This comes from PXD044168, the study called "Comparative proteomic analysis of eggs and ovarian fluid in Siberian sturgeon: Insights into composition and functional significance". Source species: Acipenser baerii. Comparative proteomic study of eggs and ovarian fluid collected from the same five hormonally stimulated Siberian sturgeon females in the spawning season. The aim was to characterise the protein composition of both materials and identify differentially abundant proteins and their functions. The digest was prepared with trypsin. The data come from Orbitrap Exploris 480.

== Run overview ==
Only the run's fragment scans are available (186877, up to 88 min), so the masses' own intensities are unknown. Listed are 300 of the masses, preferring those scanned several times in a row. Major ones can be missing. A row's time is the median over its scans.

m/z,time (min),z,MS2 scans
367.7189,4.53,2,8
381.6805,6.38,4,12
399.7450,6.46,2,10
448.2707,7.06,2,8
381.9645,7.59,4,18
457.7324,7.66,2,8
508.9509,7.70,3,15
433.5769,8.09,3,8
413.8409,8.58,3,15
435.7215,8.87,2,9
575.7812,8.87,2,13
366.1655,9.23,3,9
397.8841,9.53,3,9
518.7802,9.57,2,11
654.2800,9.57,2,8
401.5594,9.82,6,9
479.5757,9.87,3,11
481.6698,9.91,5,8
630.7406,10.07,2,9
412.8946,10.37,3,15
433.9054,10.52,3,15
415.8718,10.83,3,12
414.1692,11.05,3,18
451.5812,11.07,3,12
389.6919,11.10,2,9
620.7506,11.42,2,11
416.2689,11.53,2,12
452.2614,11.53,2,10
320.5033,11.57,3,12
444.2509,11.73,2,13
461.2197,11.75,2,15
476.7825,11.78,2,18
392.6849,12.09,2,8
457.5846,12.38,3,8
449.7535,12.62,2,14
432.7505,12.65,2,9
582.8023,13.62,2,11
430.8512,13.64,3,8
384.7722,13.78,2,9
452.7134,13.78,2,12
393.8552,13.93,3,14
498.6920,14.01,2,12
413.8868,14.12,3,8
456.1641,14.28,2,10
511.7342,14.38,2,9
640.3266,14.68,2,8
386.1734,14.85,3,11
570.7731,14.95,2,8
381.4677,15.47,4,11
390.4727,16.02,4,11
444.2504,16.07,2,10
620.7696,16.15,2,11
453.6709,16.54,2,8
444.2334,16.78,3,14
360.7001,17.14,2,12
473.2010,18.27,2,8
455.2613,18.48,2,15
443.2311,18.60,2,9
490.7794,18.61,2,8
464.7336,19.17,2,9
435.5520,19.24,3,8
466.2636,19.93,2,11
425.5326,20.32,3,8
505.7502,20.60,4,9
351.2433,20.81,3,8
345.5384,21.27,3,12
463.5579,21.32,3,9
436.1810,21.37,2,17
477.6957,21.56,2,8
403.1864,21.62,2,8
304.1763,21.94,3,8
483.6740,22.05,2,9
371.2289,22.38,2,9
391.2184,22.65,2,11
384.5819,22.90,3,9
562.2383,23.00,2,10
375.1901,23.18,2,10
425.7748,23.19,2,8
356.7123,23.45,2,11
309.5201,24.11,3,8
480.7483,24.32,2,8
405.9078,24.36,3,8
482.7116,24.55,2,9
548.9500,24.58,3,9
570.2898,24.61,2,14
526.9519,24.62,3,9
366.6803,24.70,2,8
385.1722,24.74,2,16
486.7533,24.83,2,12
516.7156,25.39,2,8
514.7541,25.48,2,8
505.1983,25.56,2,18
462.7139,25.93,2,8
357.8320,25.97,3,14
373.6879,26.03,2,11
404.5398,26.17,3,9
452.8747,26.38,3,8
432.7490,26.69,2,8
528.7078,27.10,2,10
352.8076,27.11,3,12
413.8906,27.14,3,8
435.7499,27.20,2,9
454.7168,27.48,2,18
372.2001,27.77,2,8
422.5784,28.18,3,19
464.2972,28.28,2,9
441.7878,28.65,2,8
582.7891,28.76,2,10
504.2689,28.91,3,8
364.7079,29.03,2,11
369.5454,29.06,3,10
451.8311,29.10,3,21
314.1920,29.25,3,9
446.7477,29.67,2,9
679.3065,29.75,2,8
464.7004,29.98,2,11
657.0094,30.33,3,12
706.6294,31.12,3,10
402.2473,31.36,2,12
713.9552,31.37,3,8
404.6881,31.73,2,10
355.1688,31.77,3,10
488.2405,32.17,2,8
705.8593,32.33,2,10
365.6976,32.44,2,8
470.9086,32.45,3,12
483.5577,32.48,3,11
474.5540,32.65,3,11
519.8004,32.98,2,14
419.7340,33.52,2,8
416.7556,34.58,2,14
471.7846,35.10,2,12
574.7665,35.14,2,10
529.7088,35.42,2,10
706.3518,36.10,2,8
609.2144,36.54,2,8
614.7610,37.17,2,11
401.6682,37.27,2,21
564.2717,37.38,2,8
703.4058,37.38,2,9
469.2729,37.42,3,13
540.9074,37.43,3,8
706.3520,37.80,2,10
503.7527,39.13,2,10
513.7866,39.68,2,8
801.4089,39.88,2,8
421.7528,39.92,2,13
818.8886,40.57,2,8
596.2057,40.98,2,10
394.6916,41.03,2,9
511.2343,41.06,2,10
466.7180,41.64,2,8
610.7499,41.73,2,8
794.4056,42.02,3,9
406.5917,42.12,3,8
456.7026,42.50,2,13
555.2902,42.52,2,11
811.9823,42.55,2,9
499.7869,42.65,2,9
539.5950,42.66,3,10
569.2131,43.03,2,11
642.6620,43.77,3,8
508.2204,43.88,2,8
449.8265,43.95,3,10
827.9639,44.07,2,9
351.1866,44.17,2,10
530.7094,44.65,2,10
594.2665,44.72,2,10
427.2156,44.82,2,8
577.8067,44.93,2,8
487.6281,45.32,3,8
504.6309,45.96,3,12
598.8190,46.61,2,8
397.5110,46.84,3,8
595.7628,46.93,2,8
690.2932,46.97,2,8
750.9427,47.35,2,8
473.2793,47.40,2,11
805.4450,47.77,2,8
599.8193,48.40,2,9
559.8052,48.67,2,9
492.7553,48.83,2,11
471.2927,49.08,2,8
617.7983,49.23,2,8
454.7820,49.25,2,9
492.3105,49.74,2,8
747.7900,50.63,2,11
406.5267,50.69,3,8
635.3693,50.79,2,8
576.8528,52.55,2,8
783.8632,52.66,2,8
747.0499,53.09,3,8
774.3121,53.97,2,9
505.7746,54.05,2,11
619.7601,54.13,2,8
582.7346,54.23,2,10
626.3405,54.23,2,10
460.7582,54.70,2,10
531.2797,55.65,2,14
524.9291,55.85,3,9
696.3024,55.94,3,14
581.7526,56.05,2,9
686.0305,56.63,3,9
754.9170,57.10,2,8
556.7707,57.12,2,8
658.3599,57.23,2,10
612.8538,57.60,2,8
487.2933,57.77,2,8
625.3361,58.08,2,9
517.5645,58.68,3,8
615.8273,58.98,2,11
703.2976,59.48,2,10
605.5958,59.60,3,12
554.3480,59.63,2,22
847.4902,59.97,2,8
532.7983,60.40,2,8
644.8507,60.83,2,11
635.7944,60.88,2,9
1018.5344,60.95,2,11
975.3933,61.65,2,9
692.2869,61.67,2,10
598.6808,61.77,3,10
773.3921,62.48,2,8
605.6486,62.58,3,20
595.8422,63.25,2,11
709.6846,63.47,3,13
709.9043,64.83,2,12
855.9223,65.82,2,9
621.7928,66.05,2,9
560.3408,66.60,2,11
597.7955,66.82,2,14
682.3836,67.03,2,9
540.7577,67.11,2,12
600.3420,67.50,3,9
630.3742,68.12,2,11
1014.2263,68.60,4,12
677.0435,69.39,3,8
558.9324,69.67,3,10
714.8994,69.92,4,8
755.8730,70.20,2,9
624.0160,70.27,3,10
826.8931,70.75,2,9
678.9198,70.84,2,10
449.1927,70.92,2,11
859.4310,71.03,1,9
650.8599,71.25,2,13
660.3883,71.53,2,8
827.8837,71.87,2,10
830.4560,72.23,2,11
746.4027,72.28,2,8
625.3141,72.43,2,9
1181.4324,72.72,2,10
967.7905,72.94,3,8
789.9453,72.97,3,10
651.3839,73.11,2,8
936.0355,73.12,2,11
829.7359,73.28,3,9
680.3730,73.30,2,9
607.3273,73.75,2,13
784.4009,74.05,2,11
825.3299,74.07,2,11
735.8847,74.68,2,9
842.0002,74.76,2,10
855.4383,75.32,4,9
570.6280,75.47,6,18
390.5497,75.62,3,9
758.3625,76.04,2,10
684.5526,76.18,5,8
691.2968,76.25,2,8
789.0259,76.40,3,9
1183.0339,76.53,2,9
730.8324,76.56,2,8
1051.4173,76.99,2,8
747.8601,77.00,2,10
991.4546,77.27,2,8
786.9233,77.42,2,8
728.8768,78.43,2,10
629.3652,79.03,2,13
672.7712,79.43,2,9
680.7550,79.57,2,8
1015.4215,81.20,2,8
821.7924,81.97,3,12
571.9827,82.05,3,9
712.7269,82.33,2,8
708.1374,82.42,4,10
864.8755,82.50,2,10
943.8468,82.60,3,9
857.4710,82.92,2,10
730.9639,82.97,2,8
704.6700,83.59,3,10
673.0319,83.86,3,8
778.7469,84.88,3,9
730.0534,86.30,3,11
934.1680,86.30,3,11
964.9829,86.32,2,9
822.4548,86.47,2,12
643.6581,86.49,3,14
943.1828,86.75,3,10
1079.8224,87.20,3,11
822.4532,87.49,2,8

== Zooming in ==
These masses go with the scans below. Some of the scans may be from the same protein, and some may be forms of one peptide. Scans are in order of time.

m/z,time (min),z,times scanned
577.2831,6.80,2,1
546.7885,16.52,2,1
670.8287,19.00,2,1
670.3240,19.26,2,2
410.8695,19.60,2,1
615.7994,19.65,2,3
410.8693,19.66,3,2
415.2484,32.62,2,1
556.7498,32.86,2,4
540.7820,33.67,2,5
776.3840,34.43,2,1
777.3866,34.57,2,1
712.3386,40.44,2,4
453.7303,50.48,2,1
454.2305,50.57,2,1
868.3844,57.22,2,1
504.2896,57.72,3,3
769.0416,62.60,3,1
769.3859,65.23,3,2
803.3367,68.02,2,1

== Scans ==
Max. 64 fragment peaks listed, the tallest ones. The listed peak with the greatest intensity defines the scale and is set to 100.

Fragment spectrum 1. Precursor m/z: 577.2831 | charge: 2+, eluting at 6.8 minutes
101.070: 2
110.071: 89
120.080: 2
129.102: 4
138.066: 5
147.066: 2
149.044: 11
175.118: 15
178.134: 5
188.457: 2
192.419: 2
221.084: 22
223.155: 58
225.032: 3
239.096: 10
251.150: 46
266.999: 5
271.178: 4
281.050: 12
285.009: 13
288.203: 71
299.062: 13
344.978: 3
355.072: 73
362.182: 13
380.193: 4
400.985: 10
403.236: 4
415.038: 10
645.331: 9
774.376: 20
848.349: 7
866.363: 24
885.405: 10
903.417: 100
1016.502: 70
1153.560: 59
Fragment assignments:
imm(Q)	101.070
imm(H)	110.071
y1	175.118
a2	223.155
b2	251.150
y2-NH3	271.178
y2	288.203
b3-H2O	362.182
b3	380.193
y5	645.331
y6	774.376
b7-H2O	848.349
b7	866.363
y7-H2O	885.405
y7	903.417
y8	1016.502
precursor	1153.560
Candidate peptides: {"HLEENQDIR": "99%"}
Source protein: Ubiquitin carboxyl-terminal hydrolase (Uchl1, A0AAD8GJD3, Acipenser oxyrinchus)

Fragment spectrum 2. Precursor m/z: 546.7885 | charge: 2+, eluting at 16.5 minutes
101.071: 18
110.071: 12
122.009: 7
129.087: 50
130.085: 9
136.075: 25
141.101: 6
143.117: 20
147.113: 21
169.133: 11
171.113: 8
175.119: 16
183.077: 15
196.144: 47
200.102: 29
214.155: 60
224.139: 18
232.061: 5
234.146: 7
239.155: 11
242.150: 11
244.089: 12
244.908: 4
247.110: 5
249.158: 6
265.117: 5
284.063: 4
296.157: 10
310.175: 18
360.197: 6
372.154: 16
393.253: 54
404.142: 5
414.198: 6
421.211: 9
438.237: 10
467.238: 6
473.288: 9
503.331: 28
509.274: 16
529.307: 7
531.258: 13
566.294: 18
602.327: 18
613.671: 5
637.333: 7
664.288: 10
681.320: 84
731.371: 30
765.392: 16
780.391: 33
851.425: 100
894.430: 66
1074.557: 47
Fragment assignments:
a1	101.071
y1-NH3	130.085
imm(Y)	136.075
internal-AV-CO	143.117
y1	147.113
internal-AV	171.113
a2	214.155
b2-H2O	224.139
b2	242.150
b3-NH3	296.157
y2	310.175
internal-DQQ	372.154
internal-AVDQ	414.198
y3-NH3	421.211
y3	438.237
b5-H2O	509.274
y4	566.294
b6-H2O	637.333
y5-NH3	664.288
y5	681.320
b7-H2O	765.392
y6	780.391
y7	851.425
Candidate peptides: {"QIAVDQQYK": "99%"}
Source protein: ADP/ATP translocase (EOD39_10696, A0A444UFB3, Acipenser ruthenus)

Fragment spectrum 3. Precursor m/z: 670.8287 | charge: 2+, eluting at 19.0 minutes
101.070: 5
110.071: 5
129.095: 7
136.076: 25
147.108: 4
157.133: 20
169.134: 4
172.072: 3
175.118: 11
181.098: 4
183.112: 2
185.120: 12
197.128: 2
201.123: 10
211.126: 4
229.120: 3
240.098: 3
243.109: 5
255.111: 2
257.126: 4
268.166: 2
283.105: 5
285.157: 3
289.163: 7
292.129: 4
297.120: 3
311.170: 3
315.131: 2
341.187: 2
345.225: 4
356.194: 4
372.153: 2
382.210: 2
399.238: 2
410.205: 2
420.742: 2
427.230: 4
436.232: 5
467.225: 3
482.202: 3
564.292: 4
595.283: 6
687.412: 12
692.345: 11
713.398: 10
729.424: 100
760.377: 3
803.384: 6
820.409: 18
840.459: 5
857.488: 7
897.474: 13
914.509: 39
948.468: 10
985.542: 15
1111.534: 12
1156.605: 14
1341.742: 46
Fragment assignments:
imm(Q)	101.070
imm(Y)	136.076
y1	175.118
a2	201.123
b2	229.120
y3	289.163
y4	436.232
y5	564.292
y6	692.345
y7-NH3	803.384
y7	820.409
y8	948.468
y9	1111.534
Candidate peptides: {"EVYQQQQFGGR isolated at M+1": "90%"}
Source protein: Heterogeneous nuclear ribonucleoprotein A/B (EOD39_16799, A0A444V523, Acipenser ruthenus)

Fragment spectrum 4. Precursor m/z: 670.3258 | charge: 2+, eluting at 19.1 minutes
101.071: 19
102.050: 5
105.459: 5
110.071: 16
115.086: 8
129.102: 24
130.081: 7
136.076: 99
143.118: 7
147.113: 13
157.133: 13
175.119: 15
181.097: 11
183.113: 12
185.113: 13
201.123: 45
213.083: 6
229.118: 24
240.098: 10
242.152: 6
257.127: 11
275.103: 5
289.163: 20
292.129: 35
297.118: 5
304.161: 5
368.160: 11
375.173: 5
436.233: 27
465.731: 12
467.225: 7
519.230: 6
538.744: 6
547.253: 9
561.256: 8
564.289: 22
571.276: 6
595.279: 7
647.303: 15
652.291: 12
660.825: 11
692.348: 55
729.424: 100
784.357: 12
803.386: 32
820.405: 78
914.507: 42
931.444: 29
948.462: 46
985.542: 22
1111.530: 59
Fragment assignments:
imm(Q)	101.071
imm(Y)	136.076
y1	175.119
a2	201.123
b2	229.118
internal-QQ	257.127
y3	289.163
internal-YQ	292.129
y4	436.233
y5	564.289
y6	692.348
y7-NH3	803.386
y7	820.405
y8-NH3	931.444
y8	948.462
y9	1111.530
Candidate peptides: {"EVYQQQQFGGR": "99%"}
Source protein: Heterogeneous nuclear ribonucleoprotein A/B (EOD39_16799, A0A444V523, Acipenser ruthenus)

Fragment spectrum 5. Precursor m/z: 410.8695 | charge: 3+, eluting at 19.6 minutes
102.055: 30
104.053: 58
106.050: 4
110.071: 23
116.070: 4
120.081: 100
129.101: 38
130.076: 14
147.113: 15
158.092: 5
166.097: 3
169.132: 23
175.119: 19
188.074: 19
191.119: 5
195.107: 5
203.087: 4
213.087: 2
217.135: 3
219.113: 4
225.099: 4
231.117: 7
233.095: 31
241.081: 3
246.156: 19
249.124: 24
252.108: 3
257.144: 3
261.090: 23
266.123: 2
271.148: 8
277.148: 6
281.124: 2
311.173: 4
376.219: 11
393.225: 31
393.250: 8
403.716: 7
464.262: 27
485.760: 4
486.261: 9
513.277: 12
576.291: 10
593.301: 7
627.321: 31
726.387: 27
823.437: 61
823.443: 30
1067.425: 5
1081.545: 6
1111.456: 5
Fragment assignments:
imm(E)	102.055
imm(M)	104.053
imm(H)	110.071
y2-NH3²⁺	116.070
imm(F)	120.081
y1-H2O	129.101
y1	147.113
a2	233.095
internal-NH	252.108
y5²⁺	257.144
b2	261.090
internal-HGA	266.123
internal-PVN	311.173
y4	376.219
y8-NH3²⁺	403.716
y9²⁺	485.760
y5	513.277
internal-PVNHGA	576.291
y6	627.321
y7	726.387
y8	823.443
y10-H2O	1081.545
Candidate peptides: {"MEFPVNHGATK": "99%"}
Source protein: Ubiquitin carboxyl-terminal hydrolase (Uchl1, A0AAD8GJD3, Acipenser oxyrinchus)

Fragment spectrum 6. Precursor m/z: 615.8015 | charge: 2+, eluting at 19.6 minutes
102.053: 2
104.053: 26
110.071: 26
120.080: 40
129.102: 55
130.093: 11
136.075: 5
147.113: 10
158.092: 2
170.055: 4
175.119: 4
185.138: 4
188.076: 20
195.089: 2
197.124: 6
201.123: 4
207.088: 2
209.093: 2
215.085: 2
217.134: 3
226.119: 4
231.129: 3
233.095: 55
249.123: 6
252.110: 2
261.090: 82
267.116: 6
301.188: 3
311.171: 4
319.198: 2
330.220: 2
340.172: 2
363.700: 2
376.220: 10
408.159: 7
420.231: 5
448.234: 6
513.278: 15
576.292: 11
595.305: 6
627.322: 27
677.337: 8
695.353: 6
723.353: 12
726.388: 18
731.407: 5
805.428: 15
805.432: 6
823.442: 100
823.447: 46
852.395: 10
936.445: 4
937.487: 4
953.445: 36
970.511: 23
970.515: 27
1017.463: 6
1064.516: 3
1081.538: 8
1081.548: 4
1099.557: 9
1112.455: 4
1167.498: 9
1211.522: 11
Same neutral mass as scan 5, in a different charge state and at about the same time. Recurring here: that scan's b2, y1, y4, y5, y6, y7 and y8.
Fragment assignments:
imm(M)	104.053
imm(H)	110.071
imm(F)	120.080
y1-H2O	129.102
y1	147.113
internal-HG	195.089
a2	233.095
internal-NH	252.110
b2	261.090
y3-H2O	301.188
internal-PVN	311.171
y3	319.198
y7²⁺	363.700
y4	376.220
b3	408.159
internal-PVNH	448.234
y5	513.278
internal-PVNHGA	576.292
y6	627.322
y7	726.388
y8-H2O	805.432
y8	823.442
y9	970.511
y10-H2O	1081.538
y10	1099.557
Candidate peptides: {"MEFPVNHGATK": "99%"}
Source protein: Ubiquitin carboxyl-terminal hydrolase (Uchl1, A0AAD8GJD3, Acipenser oxyrinchus)

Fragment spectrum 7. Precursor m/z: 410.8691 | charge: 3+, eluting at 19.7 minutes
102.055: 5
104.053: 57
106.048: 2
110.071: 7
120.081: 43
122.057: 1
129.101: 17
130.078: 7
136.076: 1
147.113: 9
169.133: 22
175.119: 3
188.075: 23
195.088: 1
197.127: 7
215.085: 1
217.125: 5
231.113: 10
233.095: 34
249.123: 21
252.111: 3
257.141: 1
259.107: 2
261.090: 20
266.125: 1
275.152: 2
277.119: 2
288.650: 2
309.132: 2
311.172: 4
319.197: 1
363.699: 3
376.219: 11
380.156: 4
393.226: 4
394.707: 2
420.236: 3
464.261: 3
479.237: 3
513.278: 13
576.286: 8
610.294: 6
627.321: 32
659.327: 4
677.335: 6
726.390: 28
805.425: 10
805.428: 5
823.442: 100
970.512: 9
Same precursor as scan 5 and at about the same time. Shared peaks include scan 5's b2, y1, y4, y5, y5²⁺, y6, y7 and y8.
Fragment assignments:
imm(E)	102.055
imm(M)	104.053
imm(H)	110.071
imm(F)	120.081
y1-H2O	129.101
y1	147.113
internal-PV-CO	169.133
internal-HG	195.088
internal-PV	197.127
a2	233.095
internal-EF-CO	249.123
internal-NH	252.111
y5²⁺	257.141
internal-EF-H2O	259.107
b2	261.090
internal-HGA	266.125
y8³⁺	275.152
internal-EF	277.119
internal-NHG	309.132
internal-PVN	311.172
y3	319.197
y7²⁺	363.699
y4	376.219
y5	513.278
internal-PVNHGA	576.286
y6-NH3	610.294
y6	627.321
y7	726.390
y8-H2O	805.428
y8	823.442
y9	970.512
Candidate peptides: {"MEFPVNHGATK": "99%"}
Source protein: Ubiquitin carboxyl-terminal hydrolase (Uchl1, A0AAD8GJD3, Acipenser oxyrinchus)

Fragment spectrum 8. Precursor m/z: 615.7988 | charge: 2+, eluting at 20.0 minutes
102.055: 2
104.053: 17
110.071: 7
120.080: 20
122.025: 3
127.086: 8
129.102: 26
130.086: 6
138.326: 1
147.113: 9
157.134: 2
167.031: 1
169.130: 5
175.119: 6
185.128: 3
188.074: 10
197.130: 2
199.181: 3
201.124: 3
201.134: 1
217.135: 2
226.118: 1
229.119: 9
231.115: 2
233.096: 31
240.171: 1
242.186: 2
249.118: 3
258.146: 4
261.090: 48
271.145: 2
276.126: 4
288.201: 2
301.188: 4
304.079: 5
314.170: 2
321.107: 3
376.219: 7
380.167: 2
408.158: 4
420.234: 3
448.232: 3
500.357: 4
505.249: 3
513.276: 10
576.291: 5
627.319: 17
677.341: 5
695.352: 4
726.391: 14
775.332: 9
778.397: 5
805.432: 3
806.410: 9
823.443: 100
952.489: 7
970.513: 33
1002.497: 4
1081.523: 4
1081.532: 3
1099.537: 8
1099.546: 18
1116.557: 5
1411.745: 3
Same neutral mass as scan 7, in a different charge state and at about the same time. Shared peaks include that scan's b2, y1, y4, y5, y6, y7, y8 and y9.
Fragment assignments:
imm(E)	102.055
imm(M)	104.053
imm(H)	110.071
imm(F)	120.080
y1-H2O	129.102
y1-NH3	130.086
y1	147.113
internal-PV	197.130
a2	233.096
b2	261.090
y3-H2O	301.188
y6²⁺	314.170
y4	376.219
a3	380.167
b3	408.158
internal-PVNH	448.232
internal-PVNHG	505.249
y5	513.276
internal-PVNHGA	576.291
y6	627.319
y7	726.391
y8-H2O	805.432
y8-NH3	806.410
y8	823.443
y9-H2O	952.489
y9	970.513
y10-H2O	1081.532
y10	1099.546
Candidate peptides: {"MEFPVNHGATK": "99%"}
Source protein: Ubiquitin carboxyl-terminal hydrolase (Uchl1, A0AAD8GJD3, Acipenser oxyrinchus)

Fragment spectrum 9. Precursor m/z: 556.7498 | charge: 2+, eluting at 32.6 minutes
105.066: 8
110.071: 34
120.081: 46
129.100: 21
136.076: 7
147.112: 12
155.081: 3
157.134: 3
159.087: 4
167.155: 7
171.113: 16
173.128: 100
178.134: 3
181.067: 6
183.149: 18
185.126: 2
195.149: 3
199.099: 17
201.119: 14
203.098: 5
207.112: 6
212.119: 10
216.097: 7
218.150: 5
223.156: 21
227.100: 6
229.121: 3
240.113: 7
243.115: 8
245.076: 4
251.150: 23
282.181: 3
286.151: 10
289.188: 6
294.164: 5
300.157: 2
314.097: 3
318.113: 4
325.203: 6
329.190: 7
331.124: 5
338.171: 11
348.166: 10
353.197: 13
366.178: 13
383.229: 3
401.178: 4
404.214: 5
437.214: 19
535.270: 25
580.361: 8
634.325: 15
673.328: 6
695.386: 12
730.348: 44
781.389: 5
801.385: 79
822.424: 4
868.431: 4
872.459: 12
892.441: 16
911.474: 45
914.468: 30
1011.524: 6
Fragment assignments:
imm(F)	120.081
y1	147.112
y2-NH3	201.119
y2	218.150
b2	245.076
y3	289.188
b3-H2O	314.097
y4	404.214
y6	634.325
y7	781.389
y8	868.431
Candidate peptides: {"EDSFVMDAAK": "90%"}
Source protein: Ubiquitin carboxyl-terminal hydrolase (Uchl1, A0AAD8GJD3, Acipenser oxyrinchus)

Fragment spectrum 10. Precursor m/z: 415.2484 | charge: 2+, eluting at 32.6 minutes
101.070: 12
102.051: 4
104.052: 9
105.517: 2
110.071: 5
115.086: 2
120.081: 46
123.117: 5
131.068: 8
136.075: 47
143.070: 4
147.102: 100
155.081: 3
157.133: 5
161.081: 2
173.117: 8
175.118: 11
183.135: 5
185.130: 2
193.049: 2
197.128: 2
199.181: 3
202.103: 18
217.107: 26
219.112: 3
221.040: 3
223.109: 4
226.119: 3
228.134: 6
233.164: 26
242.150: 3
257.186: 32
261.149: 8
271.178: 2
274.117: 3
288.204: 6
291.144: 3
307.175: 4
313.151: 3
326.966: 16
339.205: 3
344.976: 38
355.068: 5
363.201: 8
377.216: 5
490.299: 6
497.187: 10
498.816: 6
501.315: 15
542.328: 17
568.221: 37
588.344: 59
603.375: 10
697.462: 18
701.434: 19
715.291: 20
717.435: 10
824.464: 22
Fragment assignments:
a2	101.070
y1	175.118
b3	242.150
y2-NH3	271.178
y2	288.204
y4	501.315
y5	588.344
y6	701.434
Candidate peptides: {"GALSNVLR": "95%"}
Source protein: ADP/ATP translocase (EOD39_10696, A0A444UFB3, Acipenser ruthenus)

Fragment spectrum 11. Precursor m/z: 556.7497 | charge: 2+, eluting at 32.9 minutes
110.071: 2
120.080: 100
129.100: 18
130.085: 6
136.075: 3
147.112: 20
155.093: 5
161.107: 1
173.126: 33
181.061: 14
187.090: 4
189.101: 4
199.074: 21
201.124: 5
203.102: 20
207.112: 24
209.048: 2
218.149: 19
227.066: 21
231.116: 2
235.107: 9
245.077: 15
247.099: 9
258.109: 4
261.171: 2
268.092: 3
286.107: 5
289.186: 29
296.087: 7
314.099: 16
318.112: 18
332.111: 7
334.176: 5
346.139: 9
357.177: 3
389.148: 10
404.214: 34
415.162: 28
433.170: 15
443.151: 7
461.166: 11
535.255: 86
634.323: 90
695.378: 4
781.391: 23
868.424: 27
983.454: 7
Same precursor as scan 9 and at about the same time. The peaks in common include scan 9's b2, y1, y2, y3, y4, y6, y7 and y8.
Fragment assignments:
imm(F)	120.080
y1-NH3	130.085
y1	147.112
y2-NH3	201.124
internal-SF-CO	207.112
y2	218.149
b2-H2O	227.066
internal-VM	231.116
internal-SF	235.107
b2	245.077
internal-DAA	258.109
y3	289.186
b3-H2O	314.099
internal-MDA	318.112
b3	332.111
internal-SFV	334.176
internal-MDAA	389.148
y4	404.214
b4-H2O	461.166
y5	535.255
y6	634.323
y7	781.391
y8	868.424
y9	983.454
Candidate peptides: {"EDSFVMDAAK": "99%"}
Source protein: Ubiquitin carboxyl-terminal hydrolase (Uchl1, A0AAD8GJD3, Acipenser oxyrinchus)

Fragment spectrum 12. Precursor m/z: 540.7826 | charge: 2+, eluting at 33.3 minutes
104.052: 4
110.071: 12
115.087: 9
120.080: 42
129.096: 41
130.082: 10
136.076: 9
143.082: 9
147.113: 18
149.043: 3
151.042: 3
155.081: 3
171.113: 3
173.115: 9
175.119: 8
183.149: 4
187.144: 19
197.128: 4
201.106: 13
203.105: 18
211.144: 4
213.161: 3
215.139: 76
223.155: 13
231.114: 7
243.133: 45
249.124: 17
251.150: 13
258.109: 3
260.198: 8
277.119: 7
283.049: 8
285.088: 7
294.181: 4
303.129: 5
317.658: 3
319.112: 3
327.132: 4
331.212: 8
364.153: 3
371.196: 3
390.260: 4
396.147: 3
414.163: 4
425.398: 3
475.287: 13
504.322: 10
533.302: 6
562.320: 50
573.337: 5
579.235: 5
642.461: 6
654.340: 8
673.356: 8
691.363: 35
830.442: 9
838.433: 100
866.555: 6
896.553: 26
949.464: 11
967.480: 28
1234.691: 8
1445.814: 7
Fragment assignments:
imm(F)	120.080
y1	147.113
a2	215.139
b2	243.133
internal-EF-CO	249.124
y2	260.198
internal-EF	277.119
internal-SGSA	303.129
internal-FES	364.153
y5	475.287
y6	562.320
y7-H2O	673.356
y7	691.363
y8	838.433
y9-H2O	949.464
y9	967.480
Candidate peptides: {"LEFESGSALK": "99%"}
Source protein: Ubiquitin carboxyl-terminal hydrolase (Uchl1, A0AAD8GJD3, Acipenser oxyrinchus)

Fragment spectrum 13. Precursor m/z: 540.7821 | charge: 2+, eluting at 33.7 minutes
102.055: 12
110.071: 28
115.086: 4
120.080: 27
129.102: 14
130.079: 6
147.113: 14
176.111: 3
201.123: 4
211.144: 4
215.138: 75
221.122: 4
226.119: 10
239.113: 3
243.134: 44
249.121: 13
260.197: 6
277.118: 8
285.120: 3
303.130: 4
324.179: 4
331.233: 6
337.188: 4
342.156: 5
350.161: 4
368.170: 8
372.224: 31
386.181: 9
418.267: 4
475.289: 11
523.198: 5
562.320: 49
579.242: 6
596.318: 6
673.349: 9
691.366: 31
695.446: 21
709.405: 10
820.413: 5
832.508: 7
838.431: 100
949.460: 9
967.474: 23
The same precursor as scan 12 and at about the same time. Recurring here: scan 12's b2, y1, y2, y5, y6, y7, y8 and y9.
Fragment assignments:
imm(E)	102.055
imm(F)	120.080
y1-H2O	129.102
y1	147.113
a2	215.138
b2	243.134
internal-EF-CO	249.121
y2	260.197
internal-EF	277.118
internal-SGSA	303.130
y3	331.233
y4	418.267
y5	475.289
y6	562.320
y7-H2O	673.349
y7	691.366
y8-H2O	820.413
y8	838.431
y9-H2O	949.460
y9	967.474
Candidate peptides: {"LEFESGSALK": "99%"}
Source protein: Ubiquitin carboxyl-terminal hydrolase (Uchl1, A0AAD8GJD3, Acipenser oxyrinchus)

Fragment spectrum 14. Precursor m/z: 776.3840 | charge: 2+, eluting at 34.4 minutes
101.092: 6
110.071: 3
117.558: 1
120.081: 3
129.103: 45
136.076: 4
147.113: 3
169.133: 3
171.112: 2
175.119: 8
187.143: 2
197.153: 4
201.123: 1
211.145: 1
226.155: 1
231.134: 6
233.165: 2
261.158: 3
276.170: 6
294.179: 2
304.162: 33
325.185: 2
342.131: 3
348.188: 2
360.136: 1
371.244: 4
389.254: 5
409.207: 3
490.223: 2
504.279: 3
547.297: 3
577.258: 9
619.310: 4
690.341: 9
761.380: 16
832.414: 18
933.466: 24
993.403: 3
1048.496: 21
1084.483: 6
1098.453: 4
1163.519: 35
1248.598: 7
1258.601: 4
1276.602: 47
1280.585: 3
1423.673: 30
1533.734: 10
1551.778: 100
Fragment assignments:
imm(F)	120.081
y1	175.119
internal-LS	201.123
internal-FL-CO	233.165
internal-FL	261.158
b2	276.170
y2	304.162
b3-H2O	371.244
b3	389.254
y4	490.223
b4	504.279
y5	577.258
b5	619.310
y6	690.341
y7	761.380
y8	832.414
y9	933.466
y10	1048.496
y11	1163.519
b12	1248.598
y12-H2O	1258.601
y12	1276.602
y13	1423.673
Candidate peptides: {"KFLDDTAALSADER": "99%"}
Source protein: a variant or close relative of Ubiquitin carboxyl-terminal hydrolase (Uchl1, A0AAD8GJD3, Acipenser oxyrinchus)

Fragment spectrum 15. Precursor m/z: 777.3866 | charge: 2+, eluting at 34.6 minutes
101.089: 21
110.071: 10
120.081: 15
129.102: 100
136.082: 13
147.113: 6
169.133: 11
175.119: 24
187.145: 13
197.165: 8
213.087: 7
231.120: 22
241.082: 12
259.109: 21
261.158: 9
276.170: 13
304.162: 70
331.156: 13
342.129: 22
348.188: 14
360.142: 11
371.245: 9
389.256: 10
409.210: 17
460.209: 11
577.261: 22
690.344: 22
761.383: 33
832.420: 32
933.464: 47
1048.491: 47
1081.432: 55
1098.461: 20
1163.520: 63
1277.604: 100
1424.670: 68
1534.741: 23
Fragment assignments:
imm(F)	120.081
y1	175.119
internal-FL	261.158
b2	276.170
y2	304.162
b3-H2O	371.245
b3	389.256
y5	577.261
y6	690.344
y7	761.383
y8	832.420
y9	933.464
y10	1048.491
y11	1163.520
Candidate peptides: {"KFLDDTAALSADER isolated at M+2": "99%"}
Source protein: a variant or close relative of Ubiquitin carboxyl-terminal hydrolase (Uchl1, A0AAD8GJD3, Acipenser oxyrinchus)

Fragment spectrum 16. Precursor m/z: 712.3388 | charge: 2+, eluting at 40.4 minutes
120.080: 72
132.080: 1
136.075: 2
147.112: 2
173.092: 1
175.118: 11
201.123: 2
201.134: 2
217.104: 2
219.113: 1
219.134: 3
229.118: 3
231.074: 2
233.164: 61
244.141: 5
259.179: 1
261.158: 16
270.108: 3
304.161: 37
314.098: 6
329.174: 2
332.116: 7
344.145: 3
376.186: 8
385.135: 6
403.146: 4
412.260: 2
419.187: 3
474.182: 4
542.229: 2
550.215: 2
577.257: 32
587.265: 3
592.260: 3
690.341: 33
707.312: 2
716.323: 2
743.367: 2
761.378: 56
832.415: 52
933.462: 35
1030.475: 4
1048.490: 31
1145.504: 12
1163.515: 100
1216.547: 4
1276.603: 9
Compared with scan 14, the neutral mass is about 128.09 Da lighter. Recurring here: scan 14's y5, y6, y7, y8, y9, y10, y11 and y12. Moved by the same mass: scan 14's b3 to 261.158 (b2 here), b4 to 376.186 (b3 here).
Fragment assignments:
imm(F)	120.080
internal-TA	173.092
y1	175.118
internal-LS	201.123
internal-LD	229.118
a2	233.164
b2	261.158
y2	304.161
internal-LDD	344.145
b3	376.186
internal-DDTA	403.146
y3	419.187
y5	577.257
b5	592.260
y6	690.341
b7-H2O	716.323
y7-H2O	743.367
y7	761.378
y8	832.415
y9	933.462
y10-H2O	1030.475
y10	1048.490
y11-H2O	1145.504
y11	1163.515
y12	1276.603
Candidate peptides: {"FLDDTAALSADER": "99%"}
Source protein: a variant or close relative of Ubiquitin carboxyl-terminal hydrolase (Uchl1, A0AAD8GJD3, Acipenser oxyrinchus)

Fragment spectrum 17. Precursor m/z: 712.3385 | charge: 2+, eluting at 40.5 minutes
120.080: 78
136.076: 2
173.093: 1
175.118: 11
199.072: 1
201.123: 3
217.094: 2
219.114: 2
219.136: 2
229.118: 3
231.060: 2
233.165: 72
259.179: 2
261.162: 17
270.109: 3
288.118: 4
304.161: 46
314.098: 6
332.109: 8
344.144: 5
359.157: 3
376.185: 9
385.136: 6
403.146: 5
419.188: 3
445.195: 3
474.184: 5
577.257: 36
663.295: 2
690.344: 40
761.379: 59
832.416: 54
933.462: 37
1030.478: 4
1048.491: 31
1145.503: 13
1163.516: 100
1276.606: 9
Same precursor as scan 16 and at about the same time. Recurring here: that scan's y5, y6, y7, y8, y9, y10, y11 and y12.
Fragment assignments:
imm(F)	120.080
internal-TA	173.093
y1	175.118
internal-LS	201.123
internal-LD	229.118
internal-DD	231.060
a2	233.165
b2	261.162
internal-DTA-H2O	270.109
internal-DTA	288.118
y2	304.161
internal-DDT-H2O	314.098
internal-DDT	332.109
internal-LDD	344.144
internal-DTAA	359.157
b3	376.185
internal-DDTA	403.146
y3	419.188
internal-LDDT	445.195
y5	577.257
b6	663.295
y6	690.344
y7	761.379
y8	832.416
y9	933.462
y10-H2O	1030.478
y10	1048.491
y11-H2O	1145.503
y11	1163.516
y12	1276.606
Candidate peptides: {"FLDDTAALSADER": "99%"}
Source protein: a variant or close relative of Ubiquitin carboxyl-terminal hydrolase (Uchl1, A0AAD8GJD3, Acipenser oxyrinchus)

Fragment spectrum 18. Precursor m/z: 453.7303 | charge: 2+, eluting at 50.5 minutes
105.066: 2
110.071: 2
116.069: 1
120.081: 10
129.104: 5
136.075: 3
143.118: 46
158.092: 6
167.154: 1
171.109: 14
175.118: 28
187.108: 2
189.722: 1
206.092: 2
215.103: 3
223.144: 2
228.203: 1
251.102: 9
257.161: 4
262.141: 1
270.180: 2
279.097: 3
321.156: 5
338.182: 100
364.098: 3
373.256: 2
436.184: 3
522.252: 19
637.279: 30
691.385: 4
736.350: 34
Fragment assignments:
a2	143.118
y1-NH3	158.092
y1	175.118
internal-VD-CO	187.108
internal-VD	215.103
y2-NH3	257.161
b3	270.180
internal-VDC(+45.99)	364.098
y3	373.256
y4	522.252
y5	637.279
y6	736.350
Candidate peptides: {"GIVDC(+45.99)VVR": "99%"}
Source protein: a variant or close relative of ADP/ATP translocase (EOD39_10696, A0A444UFB3, Acipenser ruthenus)

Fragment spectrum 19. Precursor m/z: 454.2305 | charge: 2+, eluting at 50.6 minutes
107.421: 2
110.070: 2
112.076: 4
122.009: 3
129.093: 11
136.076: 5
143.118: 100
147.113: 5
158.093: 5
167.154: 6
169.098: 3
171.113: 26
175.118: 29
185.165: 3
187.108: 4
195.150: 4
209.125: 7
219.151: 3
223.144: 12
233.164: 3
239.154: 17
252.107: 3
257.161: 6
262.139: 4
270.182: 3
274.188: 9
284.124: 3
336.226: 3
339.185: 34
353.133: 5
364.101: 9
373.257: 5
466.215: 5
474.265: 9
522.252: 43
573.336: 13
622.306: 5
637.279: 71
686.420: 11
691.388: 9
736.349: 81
Fragment assignments:
a2	143.118
y1-NH3	158.093
b2	171.113
y1	175.118
y2-NH3	257.161
b3	270.182
y2	274.188
internal-VDC(+45.99)	364.101
y3	373.257
y4	522.252
y5	637.279
y6	736.349
Candidate peptides: {"GIVDC(+45.99)VVR isolated at M+1": "99%"}
Source protein: a variant or close relative of ADP/ATP translocase (EOD39_10696, A0A444UFB3, Acipenser ruthenus)

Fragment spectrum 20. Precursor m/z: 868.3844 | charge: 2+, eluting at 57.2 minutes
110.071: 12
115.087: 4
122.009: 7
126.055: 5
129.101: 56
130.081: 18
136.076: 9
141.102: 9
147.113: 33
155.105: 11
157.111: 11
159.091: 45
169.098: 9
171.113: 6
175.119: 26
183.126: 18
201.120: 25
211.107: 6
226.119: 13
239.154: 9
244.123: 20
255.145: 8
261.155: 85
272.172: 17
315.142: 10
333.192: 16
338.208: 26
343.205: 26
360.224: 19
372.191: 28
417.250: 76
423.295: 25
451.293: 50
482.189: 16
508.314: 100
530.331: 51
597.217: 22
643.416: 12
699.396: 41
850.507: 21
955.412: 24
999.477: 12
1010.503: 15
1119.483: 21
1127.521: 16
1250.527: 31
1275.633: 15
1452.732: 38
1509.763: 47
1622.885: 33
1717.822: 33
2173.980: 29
Fragment assignments:
y1-H2O	129.101
imm(Y)	136.076
y1	147.113
imm(W)	159.091
b2-NH3	169.098
y2	333.192
b4	372.191
y3	482.189
y4	597.217
y8	955.412
Candidate peptides: {"KGADIMYSGTIDC(+45.99)WK isolated at M+2": "90%"}
Source protein: ADP/ATP translocase (EOD39_10696, A0A444UFB3, Acipenser ruthenus)

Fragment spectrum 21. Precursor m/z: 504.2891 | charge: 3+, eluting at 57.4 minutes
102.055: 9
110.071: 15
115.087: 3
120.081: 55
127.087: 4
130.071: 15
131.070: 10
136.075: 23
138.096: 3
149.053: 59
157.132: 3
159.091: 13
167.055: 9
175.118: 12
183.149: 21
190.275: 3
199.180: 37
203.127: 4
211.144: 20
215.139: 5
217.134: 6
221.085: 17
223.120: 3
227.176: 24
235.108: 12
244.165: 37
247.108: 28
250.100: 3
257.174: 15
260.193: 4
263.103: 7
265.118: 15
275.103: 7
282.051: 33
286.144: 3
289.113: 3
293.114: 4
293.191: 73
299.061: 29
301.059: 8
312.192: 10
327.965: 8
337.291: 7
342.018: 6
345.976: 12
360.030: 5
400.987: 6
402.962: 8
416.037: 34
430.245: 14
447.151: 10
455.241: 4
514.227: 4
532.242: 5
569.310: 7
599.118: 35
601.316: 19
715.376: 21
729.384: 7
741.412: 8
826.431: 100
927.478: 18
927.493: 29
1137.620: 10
Fragment assignments:
imm(H)	110.071
imm(F)	120.081
y1	175.118
a2	199.180
b2	227.176
internal-PLT	312.192
y8-H2O²⁺	455.241
y10²⁺	569.310
y5	601.316
y6	729.384
y7	826.431
y8	927.478
y10	1137.620
Candidate peptides: {"LLFPLTPQHAAFR": "99%"}
Source protein: Ubiquitin carboxyl-terminal hydrolase (Uchl1, A0AAD8GJD3, Acipenser oxyrinchus)

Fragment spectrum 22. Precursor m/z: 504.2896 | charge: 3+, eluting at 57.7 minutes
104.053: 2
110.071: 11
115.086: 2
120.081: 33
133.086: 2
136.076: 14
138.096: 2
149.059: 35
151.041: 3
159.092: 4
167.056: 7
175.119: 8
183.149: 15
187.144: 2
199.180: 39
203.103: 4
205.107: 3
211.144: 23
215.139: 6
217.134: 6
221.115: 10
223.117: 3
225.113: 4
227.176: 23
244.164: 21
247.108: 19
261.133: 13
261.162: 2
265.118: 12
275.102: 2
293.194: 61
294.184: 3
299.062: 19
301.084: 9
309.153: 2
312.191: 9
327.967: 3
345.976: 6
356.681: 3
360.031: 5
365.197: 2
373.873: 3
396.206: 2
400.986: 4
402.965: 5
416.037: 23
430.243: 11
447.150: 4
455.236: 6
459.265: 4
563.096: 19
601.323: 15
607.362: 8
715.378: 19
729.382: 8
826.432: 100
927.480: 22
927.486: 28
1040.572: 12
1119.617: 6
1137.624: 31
The same precursor as scan 21 and at about the same time. The peaks in common include scan 21's b2, y1, y5, y6, y7, y8 and y10.
Fragment assignments:
imm(H)	110.071
imm(F)	120.081
y1	175.119
internal-PL-CO	183.149
internal-LT-CO	187.144
a2	199.180
internal-PL	211.144
internal-LT	215.139
b2	227.176
internal-LF	261.162
internal-PLT-H2O	294.184
internal-PLT	312.191
y6-NH3²⁺	356.681
y6²⁺	365.197
y8-H2O²⁺	455.236
internal-FPLT	459.265
y5	601.323
y6	729.382
y7	826.432
y8	927.480
y9	1040.572
y10-H2O	1119.617
y10	1137.624
Candidate peptides: {"LLFPLTPQHAAFR": "99%"}
Source protein: Ubiquitin carboxyl-terminal hydrolase (Uchl1, A0AAD8GJD3, Acipenser oxyrinchus)

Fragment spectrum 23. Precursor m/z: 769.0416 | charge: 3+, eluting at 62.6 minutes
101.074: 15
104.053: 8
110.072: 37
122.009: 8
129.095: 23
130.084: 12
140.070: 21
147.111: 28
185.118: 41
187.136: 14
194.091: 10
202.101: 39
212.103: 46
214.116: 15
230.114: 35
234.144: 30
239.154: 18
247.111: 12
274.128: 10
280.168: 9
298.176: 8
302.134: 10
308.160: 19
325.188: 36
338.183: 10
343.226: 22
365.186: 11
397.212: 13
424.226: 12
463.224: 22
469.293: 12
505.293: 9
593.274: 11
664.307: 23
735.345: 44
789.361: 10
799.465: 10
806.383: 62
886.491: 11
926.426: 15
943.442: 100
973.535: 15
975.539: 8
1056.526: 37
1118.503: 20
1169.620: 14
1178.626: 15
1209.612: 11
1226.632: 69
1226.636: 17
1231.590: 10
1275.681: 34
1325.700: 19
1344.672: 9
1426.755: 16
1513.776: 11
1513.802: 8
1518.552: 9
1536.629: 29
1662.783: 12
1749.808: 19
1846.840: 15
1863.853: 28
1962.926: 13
Fragment assignments:
imm(M)	104.053
imm(H)	110.072
y1-NH3	130.084
y1	147.111
b2-H2O	212.103
b2	230.114
y2	234.144
b3-H2O	325.188
y3	365.186
y9-H2O²⁺	463.224
y5	593.274
y6	664.307
y7	735.345
y8-NH3	789.361
y8	806.383
y9	943.442
y10	1056.526
b11-H2O	1118.503
y11	1169.620
y12-NH3	1209.612
y12	1226.632
b12-H2O	1231.590
y13	1325.700
b13-H2O	1344.672
y14	1426.755
y15	1513.776
y16	1662.783
y17	1749.808
y18-NH3	1846.840
y18	1863.853
y19	1962.926
Candidate peptides: {"QTIVNSC(+45.99)STVGLLHAAANNMSK": "99%"}
Source protein: Ubiquitin carboxyl-terminal hydrolase (Uchl1, A0AAD8GJD3, Acipenser oxyrinchus)

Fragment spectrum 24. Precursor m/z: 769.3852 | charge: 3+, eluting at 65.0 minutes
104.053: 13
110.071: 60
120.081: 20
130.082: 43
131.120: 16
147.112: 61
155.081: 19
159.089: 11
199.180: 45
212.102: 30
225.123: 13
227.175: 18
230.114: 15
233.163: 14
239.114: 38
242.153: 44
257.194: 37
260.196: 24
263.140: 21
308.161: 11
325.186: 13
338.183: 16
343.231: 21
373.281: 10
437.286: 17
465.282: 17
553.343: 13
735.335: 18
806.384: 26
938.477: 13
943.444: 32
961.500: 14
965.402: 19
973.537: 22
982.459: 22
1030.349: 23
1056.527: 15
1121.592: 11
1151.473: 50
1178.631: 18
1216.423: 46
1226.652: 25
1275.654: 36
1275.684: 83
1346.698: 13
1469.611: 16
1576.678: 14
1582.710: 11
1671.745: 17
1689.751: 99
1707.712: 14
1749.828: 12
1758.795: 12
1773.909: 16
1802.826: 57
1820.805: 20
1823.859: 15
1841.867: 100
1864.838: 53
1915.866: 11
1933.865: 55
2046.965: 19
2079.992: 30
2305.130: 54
Against scan 23, this peptide measures about 1.03 Da heavier. The peaks in common include scan 23's b2, y1, y8, y9, y10 and y17.
Fragment assignments:
imm(M)	104.053
imm(H)	110.071
y1	147.112
b2-H2O	212.102
b2	230.114
b3-H2O	325.186
y8	806.384
y9	943.444
y19²⁺	982.459
y10	1056.527
y17	1749.828
y18	1864.838
Candidate peptides: {"QTIVN(+0.98)SC(+45.99)STVGLLHAAANNMSK": "60%", "QTIVNSC(+45.99)STVGLLHAAANNMSK isolated at M+1": "30%"}
Source protein: Ubiquitin carboxyl-terminal hydrolase (Uchl1, A0AAD8GJD3, Acipenser oxyrinchus)

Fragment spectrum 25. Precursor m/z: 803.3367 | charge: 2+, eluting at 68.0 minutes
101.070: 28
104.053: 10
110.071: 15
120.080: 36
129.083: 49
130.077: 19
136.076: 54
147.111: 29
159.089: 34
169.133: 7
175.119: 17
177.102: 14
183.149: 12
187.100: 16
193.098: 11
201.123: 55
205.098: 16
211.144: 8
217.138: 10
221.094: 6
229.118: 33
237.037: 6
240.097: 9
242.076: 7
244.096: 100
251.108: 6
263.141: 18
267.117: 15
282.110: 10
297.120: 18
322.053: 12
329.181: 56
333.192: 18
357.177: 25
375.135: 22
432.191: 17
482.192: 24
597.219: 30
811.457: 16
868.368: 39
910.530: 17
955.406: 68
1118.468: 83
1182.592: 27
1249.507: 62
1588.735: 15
Fragment assignments:
a2	101.070
imm(M)	104.053
imm(Y)	136.076
y1	147.111
imm(W)	159.089
internal-DI-CO	201.123
internal-DI	229.118
b3	244.096
a4	329.181
y2	333.192
b4	357.177
y3	482.192
y4	597.219
y7	868.368
y8	955.406
y9	1118.468
y10	1249.507
Candidate peptides: {"GADIMYSGTIDC(+45.99)WK": "90%"}
Source protein: ADP/ATP translocase (EOD39_10696, A0A444UFB3, Acipenser ruthenus)

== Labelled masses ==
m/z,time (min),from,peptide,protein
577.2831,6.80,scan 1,HLEENQDIR,Uchl1
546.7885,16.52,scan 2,QIAVDQQYK,ADP/ATP translocase (A0A444UFB3)
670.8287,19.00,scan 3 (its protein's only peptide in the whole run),EVYQQQQFGGR isolated at M+1,Heterogeneous nuclear ribonucleoprotein A/B (A0A444V523) (rests on one peptide)
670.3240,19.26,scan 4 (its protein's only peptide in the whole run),EVYQQQQFGGR,Heterogeneous nuclear ribonucleoprotein A/B (A0A444V523) (rests on one peptide)
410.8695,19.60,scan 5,MEFPVNHGATK,Uchl1
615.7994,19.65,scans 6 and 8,MEFPVNHGATK,Uchl1
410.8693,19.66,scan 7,MEFPVNHGATK,Uchl1
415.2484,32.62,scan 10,GALSNVLR,ADP/ATP translocase (A0A444UFB3)
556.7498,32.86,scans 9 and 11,EDSFVMDAAK,Uchl1
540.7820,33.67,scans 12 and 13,LEFESGSALK,Uchl1
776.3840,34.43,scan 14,KFLDDTAALSADER,a variant or close relative of Uchl1
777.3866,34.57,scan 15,KFLDDTAALSADER isolated at M+2,a variant or close relative of Uchl1
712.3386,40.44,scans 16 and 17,FLDDTAALSADER,a variant or close relative of Uchl1
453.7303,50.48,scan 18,GIVDC(+45.99)VVR,a variant or close relative of ADP/ATP translocase (A0A444UFB3)
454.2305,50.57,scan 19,GIVDC(+45.99)VVR isolated at M+1,a variant or close relative of ADP/ATP translocase (A0A444UFB3)
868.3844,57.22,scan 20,KGADIMYSGTIDC(+45.99)WK isolated at M+2,ADP/ATP translocase (A0A444UFB3)
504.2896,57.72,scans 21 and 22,LLFPLTPQHAAFR,Uchl1
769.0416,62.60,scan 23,QTIVNSC(+45.99)STVGLLHAAANNMSK,Uchl1
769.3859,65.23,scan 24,QTIVN(+0.98)SC(+45.99)STVGLLHAAANNMSK (uncertain),Uchl1
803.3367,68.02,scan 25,GADIMYSGTIDC(+45.99)WK,ADP/ATP translocase (A0A444UFB3)

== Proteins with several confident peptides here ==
- Scans 1, 5, 6, 7, 8, 9, 11, 12, 13, 14, 15, 16, 17, 21, 22, 23 and 24: 8 peptides of Ubiquitin carboxyl-terminal hydrolase (Uchl1, A0AAD8GJD3, Acipenser oxyrinchus) or of its close relatives.
- Scans 2, 10, 18, 19, 20 and 25: 5 peptides of ADP/ATP translocase (EOD39_10696, A0A444UFB3, Acipenser ruthenus) or of its close relatives.